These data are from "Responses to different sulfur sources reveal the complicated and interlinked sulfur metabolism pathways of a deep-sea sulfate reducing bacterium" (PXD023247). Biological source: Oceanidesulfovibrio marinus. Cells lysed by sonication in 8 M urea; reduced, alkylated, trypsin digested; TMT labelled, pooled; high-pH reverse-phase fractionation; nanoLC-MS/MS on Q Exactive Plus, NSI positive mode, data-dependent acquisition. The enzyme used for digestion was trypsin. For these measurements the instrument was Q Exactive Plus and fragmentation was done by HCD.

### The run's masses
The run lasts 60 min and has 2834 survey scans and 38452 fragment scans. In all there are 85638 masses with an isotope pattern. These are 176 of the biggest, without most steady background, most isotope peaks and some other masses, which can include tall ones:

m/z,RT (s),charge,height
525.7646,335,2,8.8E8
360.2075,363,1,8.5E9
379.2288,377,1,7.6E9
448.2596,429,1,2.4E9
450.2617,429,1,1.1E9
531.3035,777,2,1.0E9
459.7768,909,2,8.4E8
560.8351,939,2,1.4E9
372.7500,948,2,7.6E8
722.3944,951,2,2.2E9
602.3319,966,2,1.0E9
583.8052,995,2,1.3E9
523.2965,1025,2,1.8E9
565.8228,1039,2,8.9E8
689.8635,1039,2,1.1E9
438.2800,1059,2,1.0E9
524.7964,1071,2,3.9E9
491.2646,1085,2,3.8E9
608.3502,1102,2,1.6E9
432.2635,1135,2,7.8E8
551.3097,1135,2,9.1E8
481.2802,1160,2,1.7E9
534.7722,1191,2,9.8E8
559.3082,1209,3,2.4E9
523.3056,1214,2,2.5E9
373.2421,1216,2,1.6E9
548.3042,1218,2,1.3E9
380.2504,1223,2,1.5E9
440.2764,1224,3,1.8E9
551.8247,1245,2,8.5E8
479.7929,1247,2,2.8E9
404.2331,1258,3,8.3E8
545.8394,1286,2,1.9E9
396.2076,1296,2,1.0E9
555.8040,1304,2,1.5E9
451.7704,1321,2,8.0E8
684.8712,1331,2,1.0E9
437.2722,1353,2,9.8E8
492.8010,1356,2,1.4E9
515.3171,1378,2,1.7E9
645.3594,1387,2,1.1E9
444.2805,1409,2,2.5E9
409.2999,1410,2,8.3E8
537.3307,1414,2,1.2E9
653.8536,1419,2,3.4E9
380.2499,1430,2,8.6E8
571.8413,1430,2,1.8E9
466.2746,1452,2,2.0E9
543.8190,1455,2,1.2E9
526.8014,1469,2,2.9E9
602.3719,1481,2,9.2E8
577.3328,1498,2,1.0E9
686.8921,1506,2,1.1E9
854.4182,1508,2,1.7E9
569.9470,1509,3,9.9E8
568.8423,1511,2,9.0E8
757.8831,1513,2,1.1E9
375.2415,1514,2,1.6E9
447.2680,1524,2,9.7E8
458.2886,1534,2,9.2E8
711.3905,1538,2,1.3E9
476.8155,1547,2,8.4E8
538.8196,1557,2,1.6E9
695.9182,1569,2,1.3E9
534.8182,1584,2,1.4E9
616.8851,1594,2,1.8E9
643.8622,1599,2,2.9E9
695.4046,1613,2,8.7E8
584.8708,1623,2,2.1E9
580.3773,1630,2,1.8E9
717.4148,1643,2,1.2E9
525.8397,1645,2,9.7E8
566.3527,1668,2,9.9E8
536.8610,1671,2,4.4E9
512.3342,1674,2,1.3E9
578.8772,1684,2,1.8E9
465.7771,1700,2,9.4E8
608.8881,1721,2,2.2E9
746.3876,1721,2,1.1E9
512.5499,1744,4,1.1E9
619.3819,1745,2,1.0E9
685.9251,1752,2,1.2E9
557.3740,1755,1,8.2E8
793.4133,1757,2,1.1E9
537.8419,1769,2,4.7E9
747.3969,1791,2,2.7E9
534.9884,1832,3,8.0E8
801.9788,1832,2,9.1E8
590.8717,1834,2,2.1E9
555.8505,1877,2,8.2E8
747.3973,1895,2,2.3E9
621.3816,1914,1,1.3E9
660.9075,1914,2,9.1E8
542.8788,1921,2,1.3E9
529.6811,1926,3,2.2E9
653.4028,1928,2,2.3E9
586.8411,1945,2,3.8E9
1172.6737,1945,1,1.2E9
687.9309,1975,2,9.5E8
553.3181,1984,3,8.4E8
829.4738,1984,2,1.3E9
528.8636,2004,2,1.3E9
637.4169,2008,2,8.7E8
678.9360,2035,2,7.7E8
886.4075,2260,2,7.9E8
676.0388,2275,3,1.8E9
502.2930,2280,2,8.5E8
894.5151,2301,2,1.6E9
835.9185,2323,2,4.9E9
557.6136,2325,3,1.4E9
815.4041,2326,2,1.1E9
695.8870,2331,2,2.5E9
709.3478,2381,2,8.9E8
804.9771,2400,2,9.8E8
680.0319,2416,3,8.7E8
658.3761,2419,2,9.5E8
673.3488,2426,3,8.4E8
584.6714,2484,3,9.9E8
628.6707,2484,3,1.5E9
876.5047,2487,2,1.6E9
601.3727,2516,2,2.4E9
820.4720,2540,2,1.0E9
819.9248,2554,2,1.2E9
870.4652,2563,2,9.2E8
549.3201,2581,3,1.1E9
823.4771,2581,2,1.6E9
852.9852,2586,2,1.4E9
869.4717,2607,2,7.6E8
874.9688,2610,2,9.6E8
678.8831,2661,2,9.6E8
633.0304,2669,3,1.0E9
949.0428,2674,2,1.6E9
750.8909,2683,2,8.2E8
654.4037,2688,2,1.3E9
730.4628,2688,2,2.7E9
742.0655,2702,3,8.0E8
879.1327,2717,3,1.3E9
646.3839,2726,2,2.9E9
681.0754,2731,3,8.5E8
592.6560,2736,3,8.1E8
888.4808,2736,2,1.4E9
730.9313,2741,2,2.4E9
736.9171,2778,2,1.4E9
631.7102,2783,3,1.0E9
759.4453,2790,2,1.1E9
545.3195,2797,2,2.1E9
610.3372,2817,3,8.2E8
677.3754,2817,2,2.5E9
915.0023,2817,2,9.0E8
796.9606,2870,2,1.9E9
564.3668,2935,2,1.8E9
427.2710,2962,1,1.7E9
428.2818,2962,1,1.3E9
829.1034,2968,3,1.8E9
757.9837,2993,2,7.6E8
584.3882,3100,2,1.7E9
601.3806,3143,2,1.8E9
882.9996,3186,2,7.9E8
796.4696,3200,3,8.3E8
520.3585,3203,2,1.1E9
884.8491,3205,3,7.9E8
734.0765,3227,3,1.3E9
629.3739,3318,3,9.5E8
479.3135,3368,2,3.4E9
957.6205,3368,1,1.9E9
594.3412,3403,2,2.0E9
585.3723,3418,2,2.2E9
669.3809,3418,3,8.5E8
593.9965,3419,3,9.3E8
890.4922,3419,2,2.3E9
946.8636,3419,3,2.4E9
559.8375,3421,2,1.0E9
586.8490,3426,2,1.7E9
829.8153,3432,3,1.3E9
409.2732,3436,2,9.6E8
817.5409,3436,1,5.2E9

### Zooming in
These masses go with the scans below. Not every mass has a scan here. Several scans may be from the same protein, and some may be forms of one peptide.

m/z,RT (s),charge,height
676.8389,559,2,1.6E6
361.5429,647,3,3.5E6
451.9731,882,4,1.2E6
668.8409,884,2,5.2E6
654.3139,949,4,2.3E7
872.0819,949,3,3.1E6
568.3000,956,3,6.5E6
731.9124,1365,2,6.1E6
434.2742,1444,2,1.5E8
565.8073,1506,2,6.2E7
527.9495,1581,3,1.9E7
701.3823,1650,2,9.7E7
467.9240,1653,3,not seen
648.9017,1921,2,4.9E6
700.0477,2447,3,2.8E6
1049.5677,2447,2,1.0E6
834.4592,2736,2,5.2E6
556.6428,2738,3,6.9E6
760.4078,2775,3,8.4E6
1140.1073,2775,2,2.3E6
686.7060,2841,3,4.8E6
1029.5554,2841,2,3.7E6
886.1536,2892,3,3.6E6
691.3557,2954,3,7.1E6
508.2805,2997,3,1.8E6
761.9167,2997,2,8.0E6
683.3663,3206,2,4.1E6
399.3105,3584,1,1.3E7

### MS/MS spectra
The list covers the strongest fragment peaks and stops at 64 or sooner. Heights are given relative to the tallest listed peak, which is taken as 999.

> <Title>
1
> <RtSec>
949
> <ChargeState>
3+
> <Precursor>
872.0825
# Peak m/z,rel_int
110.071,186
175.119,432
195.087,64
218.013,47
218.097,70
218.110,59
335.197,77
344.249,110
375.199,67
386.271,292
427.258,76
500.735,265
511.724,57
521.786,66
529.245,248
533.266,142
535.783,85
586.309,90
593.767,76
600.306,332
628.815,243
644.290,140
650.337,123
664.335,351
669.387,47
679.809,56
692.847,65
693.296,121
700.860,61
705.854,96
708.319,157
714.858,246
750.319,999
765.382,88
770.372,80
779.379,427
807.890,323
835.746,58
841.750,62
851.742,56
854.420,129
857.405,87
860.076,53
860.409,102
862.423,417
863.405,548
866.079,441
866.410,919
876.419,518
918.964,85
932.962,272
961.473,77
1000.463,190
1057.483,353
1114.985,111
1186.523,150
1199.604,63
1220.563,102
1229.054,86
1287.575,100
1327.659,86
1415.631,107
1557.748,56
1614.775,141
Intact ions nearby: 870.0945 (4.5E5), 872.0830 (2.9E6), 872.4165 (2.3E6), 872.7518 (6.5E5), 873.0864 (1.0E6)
What it could be: {"(+229.16)-RPGEALGC(+57.02)EGATEGHLGC(+57.02)GTAER": "99%"}
Protein: histidine kinase (DQK91_09320, A0A6P1ZGG1)
Identified fragments: 110.071 Imm-H; 175.119 y1; 195.087 internal GH; 335.197 b4²⁺; 375.199 y3; 386.271 b1; 427.258 b6²⁺; 500.735 y9²⁺; 529.245 y10²⁺; 533.266 y5; 535.783 b8²⁺; 593.767 y11²⁺; 600.306 b9²⁺; 628.815 b10²⁺; 644.290 y12²⁺; 664.335 b11²⁺; 669.387 b4; 679.809 y13²⁺; 693.296 y6; 705.854 b12-H2O²⁺; 708.319 y14²⁺; 714.858 b12²⁺; 750.319 y7; 770.372 b13-H2O²⁺; 779.379 b13²⁺; 807.890 b14²⁺; 863.405 y8; 866.079 prec-H2O³⁺; 866.410 prec-NH3³⁺; 876.419 b15²⁺; 932.962 b16²⁺; 961.473 b17²⁺; 1000.463 y9; 1057.483 y10; 1114.985 y22²⁺; 1186.523 y11; 1199.604 b9; 1220.563 b22²⁺; 1287.575 y12; 1327.659 b11; 1415.631 y14; 1557.748 b13; 1614.775 b14

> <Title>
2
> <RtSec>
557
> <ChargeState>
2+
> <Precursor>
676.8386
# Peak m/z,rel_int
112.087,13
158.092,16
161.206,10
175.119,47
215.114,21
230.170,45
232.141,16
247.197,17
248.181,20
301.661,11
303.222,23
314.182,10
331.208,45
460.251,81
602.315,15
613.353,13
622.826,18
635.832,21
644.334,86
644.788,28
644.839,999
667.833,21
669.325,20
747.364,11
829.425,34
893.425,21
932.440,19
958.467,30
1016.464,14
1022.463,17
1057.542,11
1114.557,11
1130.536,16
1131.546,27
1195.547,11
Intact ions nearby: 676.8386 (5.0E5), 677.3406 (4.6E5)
What it could be: {"(+229.16)-TM(+15.99)QATDEVGR": "99%"}
Protein: HAMP domain-containing protein (E8L03_18310, A0ABX6NKK7)
Identified fragments: 112.087 Imm-R-NH3; 158.092 y1-NH3; 175.119 y1; 215.114 y2-NH3; 230.170 intact tag; 232.141 y2; 303.222 a1; 314.182 y3-NH3; 331.208 y3; 460.251 y4; 613.353 b4-CH4SO; 644.839 prec-CH4SO²⁺; 667.833 prec-H2O²⁺; 747.364 y7; 829.425 b6-CH4SO; 893.425 b6; 958.467 b7-CH4SO; 1022.463 b7; 1057.542 b8-CH4SO; 1114.557 b9-CH4SO

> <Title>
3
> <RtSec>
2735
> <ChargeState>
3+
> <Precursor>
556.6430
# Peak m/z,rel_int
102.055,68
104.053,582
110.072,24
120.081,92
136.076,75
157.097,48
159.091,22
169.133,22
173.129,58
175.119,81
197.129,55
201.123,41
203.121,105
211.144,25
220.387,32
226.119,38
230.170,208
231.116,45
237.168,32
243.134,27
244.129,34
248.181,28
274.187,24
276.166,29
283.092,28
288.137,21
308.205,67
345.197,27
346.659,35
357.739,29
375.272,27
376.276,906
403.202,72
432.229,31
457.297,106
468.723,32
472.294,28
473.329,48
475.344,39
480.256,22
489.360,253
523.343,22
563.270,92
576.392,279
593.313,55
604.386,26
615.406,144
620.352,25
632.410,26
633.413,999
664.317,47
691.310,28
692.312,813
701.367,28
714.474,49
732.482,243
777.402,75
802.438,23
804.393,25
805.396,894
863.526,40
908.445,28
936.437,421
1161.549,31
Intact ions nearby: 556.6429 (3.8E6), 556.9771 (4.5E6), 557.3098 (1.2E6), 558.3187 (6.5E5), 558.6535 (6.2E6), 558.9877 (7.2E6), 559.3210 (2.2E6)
What it could be: {"(+229.16)-DSMEIMVGSLK(+229.16)": "99%"}
Protein: HAMP domain-containing protein (E8L03_18310, A0ABX6NKK7)
Identified fragments: 102.055 Imm-E; 104.053 Imm-M; 157.097 internal VG; 173.129 internal SL-CO; 201.123 internal SL; 203.121 internal MV-CO; 226.119 internal VGS-H2O; 230.170 intact tag; 231.116 internal MV; 243.134 internal EI; 244.129 internal VGS; 288.137 internal MVG; 308.205 y4-H2O²⁺; 345.197 b1; 357.739 y5-H2O²⁺; 376.276 y1; 432.229 b2; 489.360 y2; 563.270 b3; 576.392 y3; 615.406 y4-H2O; 633.413 y4; 664.317 a4; 692.312 b4; 714.474 y5-H2O; 732.482 y5; 777.402 a5; 805.396 b5; 863.526 y6; 908.445 a6; 936.437 b6; 1161.549 b9-H2O

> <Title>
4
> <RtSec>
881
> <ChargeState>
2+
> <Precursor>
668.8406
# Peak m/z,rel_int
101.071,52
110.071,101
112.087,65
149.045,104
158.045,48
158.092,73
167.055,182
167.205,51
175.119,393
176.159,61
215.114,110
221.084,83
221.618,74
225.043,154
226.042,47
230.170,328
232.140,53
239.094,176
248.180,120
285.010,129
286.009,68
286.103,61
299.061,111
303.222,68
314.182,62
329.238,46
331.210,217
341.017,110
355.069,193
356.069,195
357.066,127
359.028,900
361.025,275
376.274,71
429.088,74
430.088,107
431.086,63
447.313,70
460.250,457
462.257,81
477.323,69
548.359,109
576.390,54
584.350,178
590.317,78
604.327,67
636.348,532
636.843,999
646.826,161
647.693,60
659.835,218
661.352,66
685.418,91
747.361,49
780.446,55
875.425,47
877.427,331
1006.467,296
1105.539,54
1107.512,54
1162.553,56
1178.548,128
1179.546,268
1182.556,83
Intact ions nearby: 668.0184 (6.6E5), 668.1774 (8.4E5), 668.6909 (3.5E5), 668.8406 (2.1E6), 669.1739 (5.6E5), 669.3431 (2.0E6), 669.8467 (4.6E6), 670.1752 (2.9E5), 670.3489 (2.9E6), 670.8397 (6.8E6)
Relative to scan 2, this peptide measures about 16.00 Da lighter. Recurring here: that scan's y1, y2, y3, y4 and y7. Moved by the same mass: scan 2's b6 to 877.427, b7 to 1006.467.
What it could be: {"(+229.16)-TMQATDEVGR": "99%"}
Protein: HAMP domain-containing protein (E8L03_18310, A0ABX6NKK7)
Identified fragments: 101.071 Imm-Q; 112.087 Imm-R-NH3; 158.092 y1-NH3; 175.119 y1; 215.114 y2-NH3; 230.170 intact tag; 232.140 y2; 303.222 a1; 314.182 y3-NH3; 331.210 y3; 460.250 y4; 462.257 b2; 590.317 b3; 659.835 prec-H2O²⁺; 661.352 b4; 747.361 y7; 875.425 y8; 877.427 b6; 1006.467 b7; 1105.539 b8; 1162.553 b9

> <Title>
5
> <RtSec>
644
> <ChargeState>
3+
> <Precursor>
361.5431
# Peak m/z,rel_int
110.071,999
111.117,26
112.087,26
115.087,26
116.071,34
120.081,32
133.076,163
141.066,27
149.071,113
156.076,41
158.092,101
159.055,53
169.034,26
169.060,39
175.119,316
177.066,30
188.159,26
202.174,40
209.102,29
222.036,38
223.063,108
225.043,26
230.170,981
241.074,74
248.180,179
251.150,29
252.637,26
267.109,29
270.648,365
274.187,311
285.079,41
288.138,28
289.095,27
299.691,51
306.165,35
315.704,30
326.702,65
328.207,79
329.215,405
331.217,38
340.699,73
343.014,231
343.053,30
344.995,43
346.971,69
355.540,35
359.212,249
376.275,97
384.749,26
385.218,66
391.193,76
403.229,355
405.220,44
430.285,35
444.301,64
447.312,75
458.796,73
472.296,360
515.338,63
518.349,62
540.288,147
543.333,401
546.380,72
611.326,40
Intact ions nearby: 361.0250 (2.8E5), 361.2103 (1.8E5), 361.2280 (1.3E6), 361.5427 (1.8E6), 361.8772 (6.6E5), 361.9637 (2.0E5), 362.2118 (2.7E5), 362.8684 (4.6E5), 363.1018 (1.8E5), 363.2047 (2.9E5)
What it could be: {"(+229.16)-ELAHEVR": "99%"}
Protein: histidine kinase (prsK, A0A6P1ZAJ3)
Identified fragments: 110.071 Imm-H; 112.087 Imm-R-NH3; 158.092 y1-NH3; 175.119 y1; 209.102 internal AH; 230.170 intact tag; 267.109 internal HE; 270.648 y4²⁺; 274.187 y2; 306.165 y5²⁺; 331.217 a1; 340.699 b4²⁺; 355.540 prec-H2O³⁺; 359.212 b1; 385.218 y3-H2O; 403.229 y3; 405.220 b5²⁺; 444.301 a2; 472.296 b2; 515.338 a3; 540.288 y4; 543.333 b3; 611.326 y5

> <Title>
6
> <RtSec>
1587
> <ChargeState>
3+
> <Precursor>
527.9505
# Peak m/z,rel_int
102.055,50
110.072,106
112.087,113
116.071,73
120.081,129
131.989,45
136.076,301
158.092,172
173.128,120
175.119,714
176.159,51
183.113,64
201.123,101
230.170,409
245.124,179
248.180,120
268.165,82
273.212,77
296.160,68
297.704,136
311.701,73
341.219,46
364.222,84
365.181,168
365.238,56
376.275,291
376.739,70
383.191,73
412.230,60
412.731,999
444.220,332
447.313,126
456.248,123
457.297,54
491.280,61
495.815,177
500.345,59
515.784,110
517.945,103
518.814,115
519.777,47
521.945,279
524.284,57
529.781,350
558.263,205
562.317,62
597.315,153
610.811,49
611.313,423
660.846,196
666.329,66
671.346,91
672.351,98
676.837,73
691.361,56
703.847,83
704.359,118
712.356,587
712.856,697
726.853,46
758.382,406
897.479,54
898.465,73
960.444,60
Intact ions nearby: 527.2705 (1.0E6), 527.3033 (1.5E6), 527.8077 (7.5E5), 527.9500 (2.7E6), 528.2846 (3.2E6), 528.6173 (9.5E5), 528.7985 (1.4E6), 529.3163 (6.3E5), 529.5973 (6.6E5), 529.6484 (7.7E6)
What it could be: {"(+229.16)-NFAEQANMAK(+229.16)": "25%"}
Protein: histidine kinase (E8L03_20330, A0ABX6NKB4), if the peptide is right
Identified fragments: 102.055 Imm-E; 120.081 Imm-F; 230.170 intact tag; 376.275 y1; 447.313 y2; 491.280 b2; 521.945 prec-H2O³⁺; 562.317 b3; 610.811 y9-H2O²⁺; 611.313 y9-NH3²⁺; 691.361 b4

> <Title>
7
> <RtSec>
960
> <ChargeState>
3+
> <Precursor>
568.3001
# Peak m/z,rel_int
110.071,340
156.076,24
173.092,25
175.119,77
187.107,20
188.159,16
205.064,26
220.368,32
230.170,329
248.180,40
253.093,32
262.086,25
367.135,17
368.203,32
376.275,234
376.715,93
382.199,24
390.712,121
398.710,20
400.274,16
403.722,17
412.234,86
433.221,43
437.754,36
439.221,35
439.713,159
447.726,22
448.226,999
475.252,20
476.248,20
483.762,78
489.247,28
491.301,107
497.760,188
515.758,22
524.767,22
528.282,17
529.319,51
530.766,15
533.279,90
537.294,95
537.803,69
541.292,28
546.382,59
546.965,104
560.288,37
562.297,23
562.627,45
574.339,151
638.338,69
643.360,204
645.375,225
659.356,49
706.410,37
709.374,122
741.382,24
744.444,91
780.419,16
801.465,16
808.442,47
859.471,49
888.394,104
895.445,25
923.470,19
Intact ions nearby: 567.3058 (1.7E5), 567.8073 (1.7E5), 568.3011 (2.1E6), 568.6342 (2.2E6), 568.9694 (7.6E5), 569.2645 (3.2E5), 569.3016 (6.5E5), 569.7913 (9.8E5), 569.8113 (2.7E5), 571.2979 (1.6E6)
What it could be: {"(+229.16)-GLENHDVAM(+15.99)DK(+229.16)": "99%"}
Protein: histidine kinase (DQK91_09320, A0A6P1ZGG1)
Identified fragments: 110.071 Imm-H; 230.170 intact tag; 253.093 internal HD; 367.135 internal NHD; 376.275 y1; 382.199 b5-NH3²⁺; 390.712 b5²⁺; 400.274 b2; 439.221 b6-H2O²⁺; 439.713 b6-NH3²⁺; 448.226 b6²⁺; 489.247 b7-NH3²⁺; 491.301 y2; 497.760 b7²⁺; 524.767 b8-NH3²⁺; 529.319 b3; 530.766 y7²⁺; 533.279 b8²⁺; 546.965 prec-CH4SO³⁺; 562.297 prec-H2O³⁺; 562.627 prec-NH3³⁺; 574.339 y3-CH4SO; 638.338 y3; 643.360 b4; 645.375 y4-CH4SO; 709.374 y4; 744.444 y5-CH4SO; 780.419 b5; 808.442 y5; 859.471 y6-CH4SO; 895.445 b6; 923.470 y6

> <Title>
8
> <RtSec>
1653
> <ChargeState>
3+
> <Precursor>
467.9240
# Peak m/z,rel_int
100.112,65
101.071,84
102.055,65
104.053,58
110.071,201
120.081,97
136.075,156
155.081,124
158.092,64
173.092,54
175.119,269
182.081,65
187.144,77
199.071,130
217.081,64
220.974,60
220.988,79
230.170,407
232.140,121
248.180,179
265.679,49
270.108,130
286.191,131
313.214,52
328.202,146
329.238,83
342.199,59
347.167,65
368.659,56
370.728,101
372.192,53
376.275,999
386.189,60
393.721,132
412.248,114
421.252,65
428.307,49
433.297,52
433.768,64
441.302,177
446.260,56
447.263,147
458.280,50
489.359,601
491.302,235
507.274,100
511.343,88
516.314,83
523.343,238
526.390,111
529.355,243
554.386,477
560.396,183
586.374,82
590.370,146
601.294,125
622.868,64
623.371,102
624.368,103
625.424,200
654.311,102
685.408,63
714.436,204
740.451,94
What it could be: {"(+229.16)-DLAEQAEAIGR": "90%"}
Protein: HAMP domain-containing protein (E8L03_18310, A0ABX6NKK7)
Identified fragments: 101.071 Imm-Q; 102.055 Imm-E; 158.092 y1-NH3; 175.119 y1; 230.170 intact tag; 232.140 y2; 328.202 y3-NH3; 458.280 b2

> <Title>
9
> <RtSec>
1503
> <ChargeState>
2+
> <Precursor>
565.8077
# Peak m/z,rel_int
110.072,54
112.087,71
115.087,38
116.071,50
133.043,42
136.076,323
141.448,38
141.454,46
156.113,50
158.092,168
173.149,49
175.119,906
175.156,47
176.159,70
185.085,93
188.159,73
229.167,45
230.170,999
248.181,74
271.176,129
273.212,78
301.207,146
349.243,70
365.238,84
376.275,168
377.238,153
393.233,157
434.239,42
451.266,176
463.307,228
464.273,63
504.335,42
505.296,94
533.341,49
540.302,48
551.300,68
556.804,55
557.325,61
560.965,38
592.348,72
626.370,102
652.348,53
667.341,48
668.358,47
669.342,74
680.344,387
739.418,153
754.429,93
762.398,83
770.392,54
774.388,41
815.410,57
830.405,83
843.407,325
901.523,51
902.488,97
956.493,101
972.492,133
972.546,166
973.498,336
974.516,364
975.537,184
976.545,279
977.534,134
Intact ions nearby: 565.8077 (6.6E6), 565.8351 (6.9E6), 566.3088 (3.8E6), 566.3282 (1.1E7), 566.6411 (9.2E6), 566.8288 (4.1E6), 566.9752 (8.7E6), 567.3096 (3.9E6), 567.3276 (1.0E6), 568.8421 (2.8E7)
What it could be: {"(+229.16)-AYSEYLR": "99%"}
Protein: Polysaccharide export outer membrane protein (DQK91_16185, A0A6P1ZFG8)
Identified fragments: 112.087 Imm-R-NH3; 136.076 Imm-Y; 158.092 y1-NH3; 175.119 y1; 230.170 intact tag; 271.176 y2-NH3; 273.212 a1; 301.207 b1; 434.239 y3-NH3; 451.266 y3; 464.273 b2; 551.300 b3; 556.804 prec-H2O²⁺; 652.348 a4; 667.341 y5; 680.344 b4; 815.410 a5; 830.405 y6; 843.407 b5; 956.493 b6

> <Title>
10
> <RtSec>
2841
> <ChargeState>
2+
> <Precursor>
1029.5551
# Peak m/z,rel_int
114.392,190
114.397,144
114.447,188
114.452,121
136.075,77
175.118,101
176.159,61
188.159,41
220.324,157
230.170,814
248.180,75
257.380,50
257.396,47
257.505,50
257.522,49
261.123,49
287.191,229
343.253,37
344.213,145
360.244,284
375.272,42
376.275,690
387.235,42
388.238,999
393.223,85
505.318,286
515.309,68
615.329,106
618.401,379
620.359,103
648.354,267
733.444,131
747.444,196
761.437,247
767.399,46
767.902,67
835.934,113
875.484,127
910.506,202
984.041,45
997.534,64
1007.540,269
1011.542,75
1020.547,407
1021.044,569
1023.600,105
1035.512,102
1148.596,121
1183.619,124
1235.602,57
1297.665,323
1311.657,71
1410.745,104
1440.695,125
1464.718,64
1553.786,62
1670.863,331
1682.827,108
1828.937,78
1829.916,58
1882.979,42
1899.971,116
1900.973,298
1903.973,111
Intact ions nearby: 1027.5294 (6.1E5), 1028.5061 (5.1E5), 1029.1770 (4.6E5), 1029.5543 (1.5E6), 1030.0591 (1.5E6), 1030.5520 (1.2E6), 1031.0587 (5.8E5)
What it could be: {"(+229.16)-GTPYINC(+57.02)LYELEK(+229.16)": "99%"}
Protein: Universal stress protein (E8L03_13975, A0ABX6NJS2)
Identified fragments: 136.075 Imm-Y; 230.170 intact tag; 261.123 internal PY; 287.191 b1; 360.244 a2; 376.275 y1; 388.238 b2; 505.318 y2; 618.401 y3; 620.359 a4; 648.354 b4; 733.444 a5; 747.444 y4; 761.437 b5; 835.934 y11²⁺; 875.484 b6; 910.506 y5; 1020.547 prec-H2O²⁺; 1021.044 prec-NH3²⁺; 1023.600 y6; 1035.512 b7; 1148.596 b8; 1183.619 y7; 1297.665 y8; 1311.657 b9; 1410.745 y9; 1440.695 b10; 1553.786 b11; 1670.863 y11; 1682.827 b12

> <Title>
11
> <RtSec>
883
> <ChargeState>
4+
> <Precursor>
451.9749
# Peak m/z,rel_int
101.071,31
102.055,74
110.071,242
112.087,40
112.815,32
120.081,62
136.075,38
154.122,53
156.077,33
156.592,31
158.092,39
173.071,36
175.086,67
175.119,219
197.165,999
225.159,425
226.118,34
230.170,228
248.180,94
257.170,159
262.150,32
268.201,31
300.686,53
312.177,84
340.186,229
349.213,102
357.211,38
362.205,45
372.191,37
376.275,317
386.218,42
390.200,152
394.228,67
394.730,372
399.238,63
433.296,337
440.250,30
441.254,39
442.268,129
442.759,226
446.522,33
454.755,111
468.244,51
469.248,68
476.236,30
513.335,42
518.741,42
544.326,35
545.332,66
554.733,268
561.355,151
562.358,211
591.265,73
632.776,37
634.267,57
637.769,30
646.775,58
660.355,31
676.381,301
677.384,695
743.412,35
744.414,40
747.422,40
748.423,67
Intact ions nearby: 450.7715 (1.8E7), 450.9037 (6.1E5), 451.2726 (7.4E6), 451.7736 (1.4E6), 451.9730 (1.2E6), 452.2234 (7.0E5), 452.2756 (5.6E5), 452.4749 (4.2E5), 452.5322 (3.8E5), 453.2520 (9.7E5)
What it could be: {"(+229.16)-MDDMDRDPSHK(+229.16)": "99%"}
Protein: histidine kinase (E8L03_20330, A0ABX6NKB4)
Identified fragments: 110.071 Imm-H; 112.087 Imm-R-NH3; 230.170 intact tag; 257.170 y2²⁺; 300.686 y3²⁺; 349.213 y4²⁺; 376.275 y1; 476.236 b2; 513.335 y2; 554.733 b7²⁺; 591.265 b3; 637.769 b9-H2O²⁺; 646.775 b9²⁺

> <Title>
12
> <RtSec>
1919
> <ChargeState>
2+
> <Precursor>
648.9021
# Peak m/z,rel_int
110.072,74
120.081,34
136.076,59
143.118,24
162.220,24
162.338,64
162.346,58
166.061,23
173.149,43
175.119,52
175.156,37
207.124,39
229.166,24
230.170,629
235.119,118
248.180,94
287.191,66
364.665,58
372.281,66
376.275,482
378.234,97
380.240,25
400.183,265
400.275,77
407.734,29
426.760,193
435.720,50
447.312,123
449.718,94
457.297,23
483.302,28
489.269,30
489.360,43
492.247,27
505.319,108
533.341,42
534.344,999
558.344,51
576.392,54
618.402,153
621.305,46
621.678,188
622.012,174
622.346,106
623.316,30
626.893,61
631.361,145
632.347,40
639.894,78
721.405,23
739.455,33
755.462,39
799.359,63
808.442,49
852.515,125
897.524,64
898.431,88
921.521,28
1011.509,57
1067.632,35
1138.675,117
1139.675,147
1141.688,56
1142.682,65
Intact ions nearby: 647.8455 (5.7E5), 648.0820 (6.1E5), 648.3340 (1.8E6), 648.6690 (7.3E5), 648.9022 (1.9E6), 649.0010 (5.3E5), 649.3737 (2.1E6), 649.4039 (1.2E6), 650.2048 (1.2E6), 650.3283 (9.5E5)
What it could be: {"(+229.16)-GIGTYSIK(+229.16)": "99%"}
Protein: histidine kinase (DQK91_09320, A0A6P1ZGG1)
Identified fragments: 136.076 Imm-Y; 230.170 intact tag; 287.191 b1; 372.281 a2; 376.275 y1; 400.275 b2; 457.297 b3; 489.360 y2; 558.344 b4; 576.392 y3; 639.894 prec-H2O²⁺; 721.405 b5; 739.455 y4; 808.442 b6; 897.524 y6; 921.521 b7

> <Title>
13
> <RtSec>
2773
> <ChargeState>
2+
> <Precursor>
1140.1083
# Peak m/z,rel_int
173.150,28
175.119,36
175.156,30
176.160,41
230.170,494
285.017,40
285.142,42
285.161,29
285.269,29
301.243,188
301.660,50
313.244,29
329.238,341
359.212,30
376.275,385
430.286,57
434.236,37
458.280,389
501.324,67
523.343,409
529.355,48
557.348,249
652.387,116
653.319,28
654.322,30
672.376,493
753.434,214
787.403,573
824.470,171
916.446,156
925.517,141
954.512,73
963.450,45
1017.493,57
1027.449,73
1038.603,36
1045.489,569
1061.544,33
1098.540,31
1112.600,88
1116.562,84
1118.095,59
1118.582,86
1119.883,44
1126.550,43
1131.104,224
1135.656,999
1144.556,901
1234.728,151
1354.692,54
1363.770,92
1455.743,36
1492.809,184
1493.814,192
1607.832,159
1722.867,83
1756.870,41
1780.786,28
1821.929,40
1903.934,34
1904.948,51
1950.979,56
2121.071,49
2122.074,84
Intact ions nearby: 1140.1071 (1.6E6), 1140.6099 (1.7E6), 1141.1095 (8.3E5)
What it could be: {"(+229.16)-VEVDDEEVPLTATEFK(+229.16)": "99%"}
Protein: Phosphate regulon transcriptional regulatory protein PhoB (DQK91_12495, A0A6P1ZEA4)
Identified fragments: 230.170 intact tag; 301.243 a1; 329.238 b1; 376.275 y1; 430.286 a2; 458.280 b2; 523.343 y2; 529.355 a3; 557.348 b3; 652.387 y3; 672.376 b4; 753.434 y4; 787.403 b5; 824.470 y5; 916.446 b6; 925.517 y6; 1017.493 a7; 1038.603 y7; 1045.489 b7; 1116.562 a8; 1126.550 b8-H2O; 1131.104 prec-H2O²⁺; 1135.656 y8; 1144.556 b8; 1234.728 y9; 1354.692 b10; 1363.770 y10; 1455.743 b11; 1492.809 y11; 1493.814 y11+i; 1607.832 y12; 1722.867 y13; 1756.870 b14; 1821.929 y14; 1903.934 b15; 1904.948 b15+i; 1950.979 y15

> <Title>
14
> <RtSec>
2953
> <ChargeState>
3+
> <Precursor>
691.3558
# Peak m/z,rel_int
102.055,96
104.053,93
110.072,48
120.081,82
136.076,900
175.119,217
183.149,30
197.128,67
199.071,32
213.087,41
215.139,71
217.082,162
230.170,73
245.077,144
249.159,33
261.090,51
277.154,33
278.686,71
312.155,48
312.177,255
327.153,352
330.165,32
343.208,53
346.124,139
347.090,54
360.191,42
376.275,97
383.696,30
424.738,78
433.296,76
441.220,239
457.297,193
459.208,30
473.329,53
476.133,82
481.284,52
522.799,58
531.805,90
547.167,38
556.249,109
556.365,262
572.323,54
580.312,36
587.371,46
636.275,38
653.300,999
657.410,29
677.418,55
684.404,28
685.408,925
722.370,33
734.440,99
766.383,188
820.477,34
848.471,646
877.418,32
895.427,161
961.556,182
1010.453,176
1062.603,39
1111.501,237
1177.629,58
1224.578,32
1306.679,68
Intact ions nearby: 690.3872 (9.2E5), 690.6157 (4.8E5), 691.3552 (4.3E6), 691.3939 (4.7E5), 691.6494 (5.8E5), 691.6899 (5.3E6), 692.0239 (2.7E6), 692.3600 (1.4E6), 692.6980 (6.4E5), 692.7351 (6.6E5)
What it could be: {"(+229.16)-NLVEYLTDELPDEHR": "99%"}
Protein: histidine kinase (DQK91_09320, A0A6P1ZGG1)
Identified fragments: 102.055 Imm-E; 110.072 Imm-H; 136.076 Imm-Y; 175.119 y1; 197.128 internal LT-H2O; 199.071 internal TD-H2O; 213.087 internal PD; 215.139 internal LT; 217.082 internal TD; 230.170 intact tag; 245.077 internal DE; 249.159 internal YL-CO; 277.154 internal YL; 312.155 internal LTD-H2O; 312.177 y2; 327.153 y5²⁺; 330.165 internal LTD; 346.124 internal TDE; 383.696 y6²⁺; 441.220 y3; 457.297 b2; 459.208 internal LTDE; 556.249 y4; 556.365 b3; 636.275 y5-NH3; 653.300 y5; 657.410 a4; 685.408 b4; 766.383 y6; 820.477 a5; 848.471 b5; 877.418 y7-H2O; 895.427 y7; 961.556 b6; 1010.453 y8; 1062.603 b7; 1111.501 y9; 1177.629 b8; 1224.578 y10; 1306.679 b9

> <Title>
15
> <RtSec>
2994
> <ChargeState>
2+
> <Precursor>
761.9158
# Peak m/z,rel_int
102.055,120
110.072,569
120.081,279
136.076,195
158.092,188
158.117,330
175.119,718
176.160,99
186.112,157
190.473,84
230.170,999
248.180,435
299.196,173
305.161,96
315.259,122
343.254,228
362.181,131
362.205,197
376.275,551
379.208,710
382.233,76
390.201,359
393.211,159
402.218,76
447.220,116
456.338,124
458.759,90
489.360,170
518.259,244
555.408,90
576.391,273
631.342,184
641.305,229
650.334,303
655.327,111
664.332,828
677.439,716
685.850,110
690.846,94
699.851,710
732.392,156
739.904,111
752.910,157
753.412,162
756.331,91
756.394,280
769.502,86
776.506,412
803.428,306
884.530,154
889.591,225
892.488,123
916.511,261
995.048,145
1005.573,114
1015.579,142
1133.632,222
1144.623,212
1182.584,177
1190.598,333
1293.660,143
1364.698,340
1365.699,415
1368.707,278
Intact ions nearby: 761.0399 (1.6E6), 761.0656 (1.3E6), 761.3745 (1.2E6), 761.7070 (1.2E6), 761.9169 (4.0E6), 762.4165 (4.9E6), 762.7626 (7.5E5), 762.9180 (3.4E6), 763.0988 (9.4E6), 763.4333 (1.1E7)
What it could be: {"(+229.16)-C(+57.02)GALTAIVEGFR": "99%"}
Protein: histidine kinase (DQK91_09320, A0A6P1ZGG1)
Identified fragments: 102.055 Imm-E; 120.081 Imm-F; 158.092 y1-NH3; 175.119 y1; 230.170 intact tag; 305.161 y2-NH3; 362.181 y3-NH3; 362.205 a1; 379.208 y3; 390.201 b1; 447.220 b2; 518.259 b3; 631.342 b4; 732.392 b5; 752.910 prec-H2O²⁺; 753.412 prec-H2O²⁺+i; 803.428 b6; 892.488 y8; 916.511 b7; 1005.573 y9; 1015.579 b8; 1133.632 y11; 1144.623 b9

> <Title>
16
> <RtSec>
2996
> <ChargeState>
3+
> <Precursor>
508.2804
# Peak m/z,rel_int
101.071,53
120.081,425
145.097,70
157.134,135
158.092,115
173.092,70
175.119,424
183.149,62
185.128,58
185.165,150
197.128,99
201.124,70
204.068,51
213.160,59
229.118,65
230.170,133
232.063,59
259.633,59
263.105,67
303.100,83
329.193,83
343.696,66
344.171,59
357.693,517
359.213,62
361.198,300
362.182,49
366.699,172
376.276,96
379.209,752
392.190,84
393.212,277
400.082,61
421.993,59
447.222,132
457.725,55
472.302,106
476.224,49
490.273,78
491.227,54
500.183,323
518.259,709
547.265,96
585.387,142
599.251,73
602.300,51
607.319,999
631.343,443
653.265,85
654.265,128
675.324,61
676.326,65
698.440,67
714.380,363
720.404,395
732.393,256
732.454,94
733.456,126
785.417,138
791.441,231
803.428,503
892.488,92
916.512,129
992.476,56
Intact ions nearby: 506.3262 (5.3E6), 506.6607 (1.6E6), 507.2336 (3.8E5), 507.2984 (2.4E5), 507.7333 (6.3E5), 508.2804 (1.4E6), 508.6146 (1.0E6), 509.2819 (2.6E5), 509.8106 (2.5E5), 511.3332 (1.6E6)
The same neutral mass as scan 15, in a different charge state and at about the same time. Shared peaks include scan 15's b3, b4, b5, b6, b7, y1, y3 and y8.
What it could be: {"(+229.16)-C(+57.02)GALTAIVEGFR": "99%"}
Protein: histidine kinase (DQK91_09320, A0A6P1ZGG1)
Identified fragments: 120.081 Imm-F; 145.097 internal TA-CO; 157.134 internal AL-CO; 158.092 y1-NH3; 173.092 internal TA; 175.119 y1; 185.128 internal AL; 185.165 internal IV-CO; 201.124 internal VE-CO; 213.160 internal IV; 229.118 internal VE; 230.170 intact tag; 361.198 y3-H2O; 362.182 y3-NH3; 379.209 y3; 447.222 b2; 491.227 y4-NH3; 518.259 b3; 607.319 y5; 631.343 b4; 714.380 b5-H2O; 720.404 y6; 732.393 b5; 785.417 b6-H2O; 791.441 y7; 803.428 b6; 892.488 y8; 916.512 b7
Further peaks fit a co-eluting peptide: (+229.16)-ELIFLQSMGPR [z=3] - 329.193 y3; 547.265 y5; 675.324 y6; 732.454 b4

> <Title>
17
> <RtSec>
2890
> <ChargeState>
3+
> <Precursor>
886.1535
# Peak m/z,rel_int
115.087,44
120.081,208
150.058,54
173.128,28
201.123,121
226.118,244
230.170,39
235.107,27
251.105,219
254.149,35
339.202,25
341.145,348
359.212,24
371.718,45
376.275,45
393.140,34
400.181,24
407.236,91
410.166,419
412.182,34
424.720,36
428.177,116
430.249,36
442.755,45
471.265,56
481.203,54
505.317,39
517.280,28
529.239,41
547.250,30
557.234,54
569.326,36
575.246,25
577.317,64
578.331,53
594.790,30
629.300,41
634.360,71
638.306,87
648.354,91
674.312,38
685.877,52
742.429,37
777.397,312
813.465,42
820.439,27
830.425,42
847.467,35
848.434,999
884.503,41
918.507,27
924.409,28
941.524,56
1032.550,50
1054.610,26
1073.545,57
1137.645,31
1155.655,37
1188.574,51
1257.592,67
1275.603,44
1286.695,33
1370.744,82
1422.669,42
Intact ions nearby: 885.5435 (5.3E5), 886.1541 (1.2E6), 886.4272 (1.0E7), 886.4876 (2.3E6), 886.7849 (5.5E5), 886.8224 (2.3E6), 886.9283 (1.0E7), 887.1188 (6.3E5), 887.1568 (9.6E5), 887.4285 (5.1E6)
What it could be: {"(+229.16)-IGDVQAAGLTMPQLNANVEEK(+229.16)": "90%"}
Protein: Polysaccharide export outer membrane protein (DQK91_16185, A0A6P1ZFG8)
Identified fragments: 230.170 intact tag; 376.275 y1; 505.317 y2; 634.360 y3; 685.877 y10²⁺; 742.429 b5; 813.465 b6; 847.467 y5; 884.503 b7; 918.507 y6; 941.524 b8; 1032.550 y7; 1054.610 b9; 1137.645 b10-H2O; 1155.655 b10; 1286.695 b11; 1370.744 y10

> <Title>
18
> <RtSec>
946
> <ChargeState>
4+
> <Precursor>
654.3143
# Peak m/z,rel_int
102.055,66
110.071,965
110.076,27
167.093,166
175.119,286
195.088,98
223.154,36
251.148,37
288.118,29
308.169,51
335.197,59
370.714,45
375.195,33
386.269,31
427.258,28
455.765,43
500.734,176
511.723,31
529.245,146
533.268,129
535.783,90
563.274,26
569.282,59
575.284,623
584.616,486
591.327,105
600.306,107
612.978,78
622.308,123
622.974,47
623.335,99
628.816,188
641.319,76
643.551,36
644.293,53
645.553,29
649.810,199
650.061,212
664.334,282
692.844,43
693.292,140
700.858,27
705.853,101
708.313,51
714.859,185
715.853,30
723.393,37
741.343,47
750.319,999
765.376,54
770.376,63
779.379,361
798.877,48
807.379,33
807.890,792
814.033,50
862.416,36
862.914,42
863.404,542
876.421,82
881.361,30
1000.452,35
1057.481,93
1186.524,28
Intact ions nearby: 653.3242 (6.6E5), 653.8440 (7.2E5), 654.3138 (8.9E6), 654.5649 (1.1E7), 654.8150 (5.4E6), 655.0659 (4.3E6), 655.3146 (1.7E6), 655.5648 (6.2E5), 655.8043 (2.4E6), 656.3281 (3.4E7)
The same neutral mass as scan 1, at another charge and at about the same time. Recurring here: that scan's y8, y9, y9²⁺, y10, y10²⁺, y11, y12²⁺ and y14²⁺.
What it could be: {"(+229.16)-RPGEALGC(+57.02)EGATEGHLGC(+57.02)GTAER": "99%"}
Protein: histidine kinase (DQK91_09320, A0A6P1ZGG1)
Identified fragments: 102.055 Imm-E; 110.071 Imm-H; 167.093 internal GH-CO; 175.119 y1; 195.088 internal GH; 223.154 internal HL-CO; 251.148 internal HL; 288.118 internal TEG; 308.169 internal GHL; 335.197 b4²⁺; 370.714 b5²⁺; 375.195 y3; 386.269 b1; 427.258 b6²⁺; 455.765 b7²⁺; 500.734 y9²⁺; 529.245 y10²⁺; 533.268 y5; 535.783 b8²⁺; 584.616 b15³⁺; 600.306 b9²⁺; 622.308 b16³⁺; 628.816 b10²⁺; 641.319 b17³⁺; 644.293 y12²⁺; 649.810 prec-H2O⁴⁺; 650.061 prec-NH3⁴⁺; 664.334 b11²⁺; 693.292 y6; 705.853 b12-H2O²⁺; 708.313 y14²⁺; 714.859 b12²⁺; 723.393 b5-NH3; 750.319 y7; 770.376 b13-H2O²⁺; 779.379 b13²⁺; 798.877 b14-H2O²⁺; 807.890 b14²⁺; 863.404 y8; 876.421 b15²⁺; 881.361 y17²⁺; 1000.452 y9; 1057.481 y10; 1186.524 y11

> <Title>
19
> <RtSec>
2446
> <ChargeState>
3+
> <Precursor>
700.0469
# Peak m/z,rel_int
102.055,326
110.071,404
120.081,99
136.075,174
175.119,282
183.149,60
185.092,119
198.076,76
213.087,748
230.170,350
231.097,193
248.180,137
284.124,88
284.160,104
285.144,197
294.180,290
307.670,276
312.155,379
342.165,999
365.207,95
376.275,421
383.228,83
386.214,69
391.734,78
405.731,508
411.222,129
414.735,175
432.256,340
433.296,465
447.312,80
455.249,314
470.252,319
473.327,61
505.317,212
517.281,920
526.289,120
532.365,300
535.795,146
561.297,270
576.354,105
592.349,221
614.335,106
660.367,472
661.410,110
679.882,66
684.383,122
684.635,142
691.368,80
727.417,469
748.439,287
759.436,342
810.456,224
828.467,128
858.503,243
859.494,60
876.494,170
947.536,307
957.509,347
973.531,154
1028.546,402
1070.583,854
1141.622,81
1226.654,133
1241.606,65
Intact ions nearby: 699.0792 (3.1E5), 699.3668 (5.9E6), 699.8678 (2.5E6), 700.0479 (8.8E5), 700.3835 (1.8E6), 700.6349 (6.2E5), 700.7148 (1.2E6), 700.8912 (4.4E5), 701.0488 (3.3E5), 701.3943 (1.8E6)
What it could be: {"(+229.16)-TGEPLTEAPDVVVEGSIR": "99%"}
Protein: histidine kinase (E8L03_20330, A0ABX6NKB4)
Identified fragments: 102.055 Imm-E; 175.119 y1; 230.170 intact tag; 284.124 internal GEP; 312.155 internal PDV; 411.222 internal PDVV; 432.256 y4; 517.281 b3; 535.795 y10²⁺; 561.297 y5; 614.335 b4; 660.367 y6; 727.417 b5; 759.436 y7; 810.456 b6-H2O; 828.467 b6; 858.503 y8; 957.509 b7; 973.531 y9; 1028.546 b8; 1070.583 y10; 1141.622 y11

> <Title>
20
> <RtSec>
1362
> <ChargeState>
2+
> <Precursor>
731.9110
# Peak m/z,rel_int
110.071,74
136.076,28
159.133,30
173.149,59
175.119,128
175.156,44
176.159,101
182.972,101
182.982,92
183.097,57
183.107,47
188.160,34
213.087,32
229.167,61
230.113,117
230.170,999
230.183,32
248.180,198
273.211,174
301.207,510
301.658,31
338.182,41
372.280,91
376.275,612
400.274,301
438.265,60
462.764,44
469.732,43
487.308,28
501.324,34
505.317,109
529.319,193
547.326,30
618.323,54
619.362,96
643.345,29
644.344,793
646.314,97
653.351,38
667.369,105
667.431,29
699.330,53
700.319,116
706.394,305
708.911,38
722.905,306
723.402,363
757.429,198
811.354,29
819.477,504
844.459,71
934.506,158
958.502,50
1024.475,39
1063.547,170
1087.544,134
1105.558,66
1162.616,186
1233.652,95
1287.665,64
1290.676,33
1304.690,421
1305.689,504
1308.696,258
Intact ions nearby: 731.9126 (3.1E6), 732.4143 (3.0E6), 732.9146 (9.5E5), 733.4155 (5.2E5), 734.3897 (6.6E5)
What it could be: {"(+229.16)-AVEDISNEK(+229.16)": "99%"}
Protein: histidine kinase (DQK91_09320, A0A6P1ZGG1)
Identified fragments: 230.170 intact tag; 273.211 a1; 301.207 b1; 372.280 a2; 376.275 y1; 400.274 b2; 487.308 y2-H2O; 501.324 a3; 505.317 y2; 529.319 b3; 619.362 y3; 644.344 b4; 706.394 y4; 722.905 prec-H2O²⁺; 723.402 prec-NH3²⁺; 757.429 b5; 819.477 y5; 844.459 b6; 934.506 y6; 958.502 b7; 1063.547 y7; 1087.544 b8; 1162.616 y8

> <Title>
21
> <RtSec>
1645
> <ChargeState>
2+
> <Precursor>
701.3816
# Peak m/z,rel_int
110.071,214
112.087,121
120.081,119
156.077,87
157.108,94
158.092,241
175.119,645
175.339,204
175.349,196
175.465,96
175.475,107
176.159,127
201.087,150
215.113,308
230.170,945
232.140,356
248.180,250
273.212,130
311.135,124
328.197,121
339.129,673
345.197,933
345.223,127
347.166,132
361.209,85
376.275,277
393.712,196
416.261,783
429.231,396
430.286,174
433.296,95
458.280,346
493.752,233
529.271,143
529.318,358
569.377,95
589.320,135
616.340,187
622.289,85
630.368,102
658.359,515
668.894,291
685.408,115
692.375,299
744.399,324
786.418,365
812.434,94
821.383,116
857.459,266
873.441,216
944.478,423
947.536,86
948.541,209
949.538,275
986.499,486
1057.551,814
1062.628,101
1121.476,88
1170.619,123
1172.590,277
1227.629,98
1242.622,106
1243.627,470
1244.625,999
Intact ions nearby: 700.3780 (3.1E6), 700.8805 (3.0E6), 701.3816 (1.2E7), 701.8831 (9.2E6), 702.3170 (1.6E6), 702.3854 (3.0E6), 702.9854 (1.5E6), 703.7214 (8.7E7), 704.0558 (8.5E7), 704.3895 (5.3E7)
Same neutral mass as scan 8, at another charge and at about the same time. Recurring here: scan 8's b2, y1 and y2.
What it could be: {"(+229.16)-DLAEQAEAIGR": "99%"}
Protein: HAMP domain-containing protein (E8L03_18310, A0ABX6NKK7)
Identified fragments: 112.087 Imm-R-NH3; 157.108 y1-H2O; 158.092 y1-NH3; 175.119 y1; 201.087 internal AE; 215.113 y2-NH3; 230.170 intact tag; 232.140 y2; 328.197 y3-NH3; 345.197 b1; 345.223 y3; 416.261 y4; 430.286 a2; 458.280 b2; 529.318 b3; 616.340 y6; 630.368 a4; 658.359 b4; 692.375 prec-H2O²⁺; 744.399 y7; 786.418 b5; 857.459 b6; 873.441 y8; 944.478 y9; 986.499 b7; 1170.619 b9

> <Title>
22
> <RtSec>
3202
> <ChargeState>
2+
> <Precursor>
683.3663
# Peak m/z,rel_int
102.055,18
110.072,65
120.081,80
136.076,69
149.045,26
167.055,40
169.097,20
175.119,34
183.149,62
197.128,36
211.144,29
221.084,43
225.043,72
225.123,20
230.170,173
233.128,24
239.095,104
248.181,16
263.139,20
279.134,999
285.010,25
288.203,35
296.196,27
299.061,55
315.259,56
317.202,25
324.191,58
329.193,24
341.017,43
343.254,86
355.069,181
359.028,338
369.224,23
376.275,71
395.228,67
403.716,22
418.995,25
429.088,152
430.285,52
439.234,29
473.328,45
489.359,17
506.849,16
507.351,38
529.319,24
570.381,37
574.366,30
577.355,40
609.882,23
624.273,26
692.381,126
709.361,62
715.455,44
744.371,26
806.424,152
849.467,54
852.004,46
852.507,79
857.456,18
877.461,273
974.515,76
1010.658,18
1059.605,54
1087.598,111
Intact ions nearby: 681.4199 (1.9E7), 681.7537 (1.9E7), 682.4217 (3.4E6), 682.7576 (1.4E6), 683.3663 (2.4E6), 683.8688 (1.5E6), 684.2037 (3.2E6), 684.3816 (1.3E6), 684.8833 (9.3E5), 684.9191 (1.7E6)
What it could be: {"(+229.16)-SLFDNAPLPY": "99%"}
Protein: histidine kinase (E8L03_20330, A0ABX6NKB4)
Identified fragments: 120.081 Imm-F; 136.076 Imm-Y; 169.097 internal AP; 183.149 internal PL-CO; 211.144 internal PL; 230.170 intact tag; 279.134 y2; 317.202 b1; 430.285 b2; 577.355 b3; 692.381 b4; 806.424 b5; 849.467 a6; 877.461 b6; 974.515 b7; 1059.605 a8; 1087.598 b8

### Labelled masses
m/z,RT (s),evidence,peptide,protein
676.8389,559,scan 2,(+229.16)-TM(+15.99)QATDEVGR,HAMP domain-containing protein (A0ABX6NKK7)
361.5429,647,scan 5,(+229.16)-ELAHEVR,prsK
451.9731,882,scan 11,(+229.16)-MDDMDRDPSHK(+229.16),histidine kinase (A0ABX6NKB4)
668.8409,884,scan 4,(+229.16)-TMQATDEVGR,HAMP domain-containing protein (A0ABX6NKK7)
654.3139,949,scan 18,(+229.16)-RPGEALGC(+57.02)EGATEGHLGC(+57.02)GTAER,histidine kinase (A0A6P1ZGG1)
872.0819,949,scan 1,(+229.16)-RPGEALGC(+57.02)EGATEGHLGC(+57.02)GTAER,histidine kinase (A0A6P1ZGG1)
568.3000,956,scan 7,(+229.16)-GLENHDVAM(+15.99)DK(+229.16),histidine kinase (A0A6P1ZGG1)
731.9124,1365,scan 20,(+229.16)-AVEDISNEK(+229.16),histidine kinase (A0A6P1ZGG1)
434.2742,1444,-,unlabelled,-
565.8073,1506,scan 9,(+229.16)-AYSEYLR,Polysaccharide export outer membrane protein (A0A6P1ZFG8)
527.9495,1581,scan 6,(+229.16)-NFAEQANMAK(+229.16) (only a guess),"histidine kinase (A0ABX6NKB4), if the peptide is right"
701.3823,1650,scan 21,(+229.16)-DLAEQAEAIGR,HAMP domain-containing protein (A0ABX6NKK7)
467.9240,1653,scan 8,(+229.16)-DLAEQAEAIGR,HAMP domain-containing protein (A0ABX6NKK7)
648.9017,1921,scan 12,(+229.16)-GIGTYSIK(+229.16),histidine kinase (A0A6P1ZGG1)
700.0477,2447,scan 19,(+229.16)-TGEPLTEAPDVVVEGSIR,histidine kinase (A0ABX6NKB4)
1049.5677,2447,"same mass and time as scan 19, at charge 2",(+229.16)-TGEPLTEAPDVVVEGSIR,histidine kinase (A0ABX6NKB4)
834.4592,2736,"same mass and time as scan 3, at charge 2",(+229.16)-DSMEIMVGSLK(+229.16),HAMP domain-containing protein (A0ABX6NKK7)
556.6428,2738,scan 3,(+229.16)-DSMEIMVGSLK(+229.16),HAMP domain-containing protein (A0ABX6NKK7)
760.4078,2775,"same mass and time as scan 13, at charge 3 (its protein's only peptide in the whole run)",(+229.16)-VEVDDEEVPLTATEFK(+229.16),Phosphate regulon transcriptional regulatory protein PhoB (A0A6P1ZEA4) (rests on one peptide)
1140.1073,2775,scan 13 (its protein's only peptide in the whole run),(+229.16)-VEVDDEEVPLTATEFK(+229.16),Phosphate regulon transcriptional regulatory protein PhoB (A0A6P1ZEA4) (rests on one peptide)
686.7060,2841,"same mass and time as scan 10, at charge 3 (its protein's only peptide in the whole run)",(+229.16)-GTPYINC(+57.02)LYELEK(+229.16),Universal stress protein (A0ABX6NJS2) (rests on one peptide)
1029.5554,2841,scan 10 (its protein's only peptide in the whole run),(+229.16)-GTPYINC(+57.02)LYELEK(+229.16),Universal stress protein (A0ABX6NJS2) (rests on one peptide)
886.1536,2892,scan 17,(+229.16)-IGDVQAAGLTMPQLNANVEEK(+229.16),Polysaccharide export outer membrane protein (A0A6P1ZFG8)
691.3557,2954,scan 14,(+229.16)-NLVEYLTDELPDEHR,histidine kinase (A0A6P1ZGG1)
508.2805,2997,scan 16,(+229.16)-C(+57.02)GALTAIVEGFR,histidine kinase (A0A6P1ZGG1)
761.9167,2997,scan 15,(+229.16)-C(+57.02)GALTAIVEGFR,histidine kinase (A0A6P1ZGG1)
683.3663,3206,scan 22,(+229.16)-SLFDNAPLPY,histidine kinase (A0ABX6NKB4)
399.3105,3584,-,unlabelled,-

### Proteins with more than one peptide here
- Scans 1, 7, 12, 14, 15, 16, 18 and 20: 6 peptides of histidine kinase (DQK91_09320, A0A6P1ZGG1). These scans cover residues 83-105, 109-120, 161-169, 191-205, 255-265 and 350-357 of its 394 residues.
- Scans 2, 3, 4, 8 and 21: 3 peptides of HAMP domain-containing protein (E8L03_18310, A0ABX6NKK7). These scans cover residues 432-442, 588-598 and 645-654 of its 767 residues.
- Scans 9 and 17: 2 peptides of Polysaccharide export outer membrane protein (DQK91_16185, A0A6P1ZFG8). These scans cover residues 168-174 and 220-240 of its 382 residues.
- Scans 11, 19 and 22: 3 peptides of histidine kinase (E8L03_20330, A0ABX6NKB4). These scans cover residues 1-11, 112-129 and 294-303 of its 804 residues. Scan 6 may belong here too.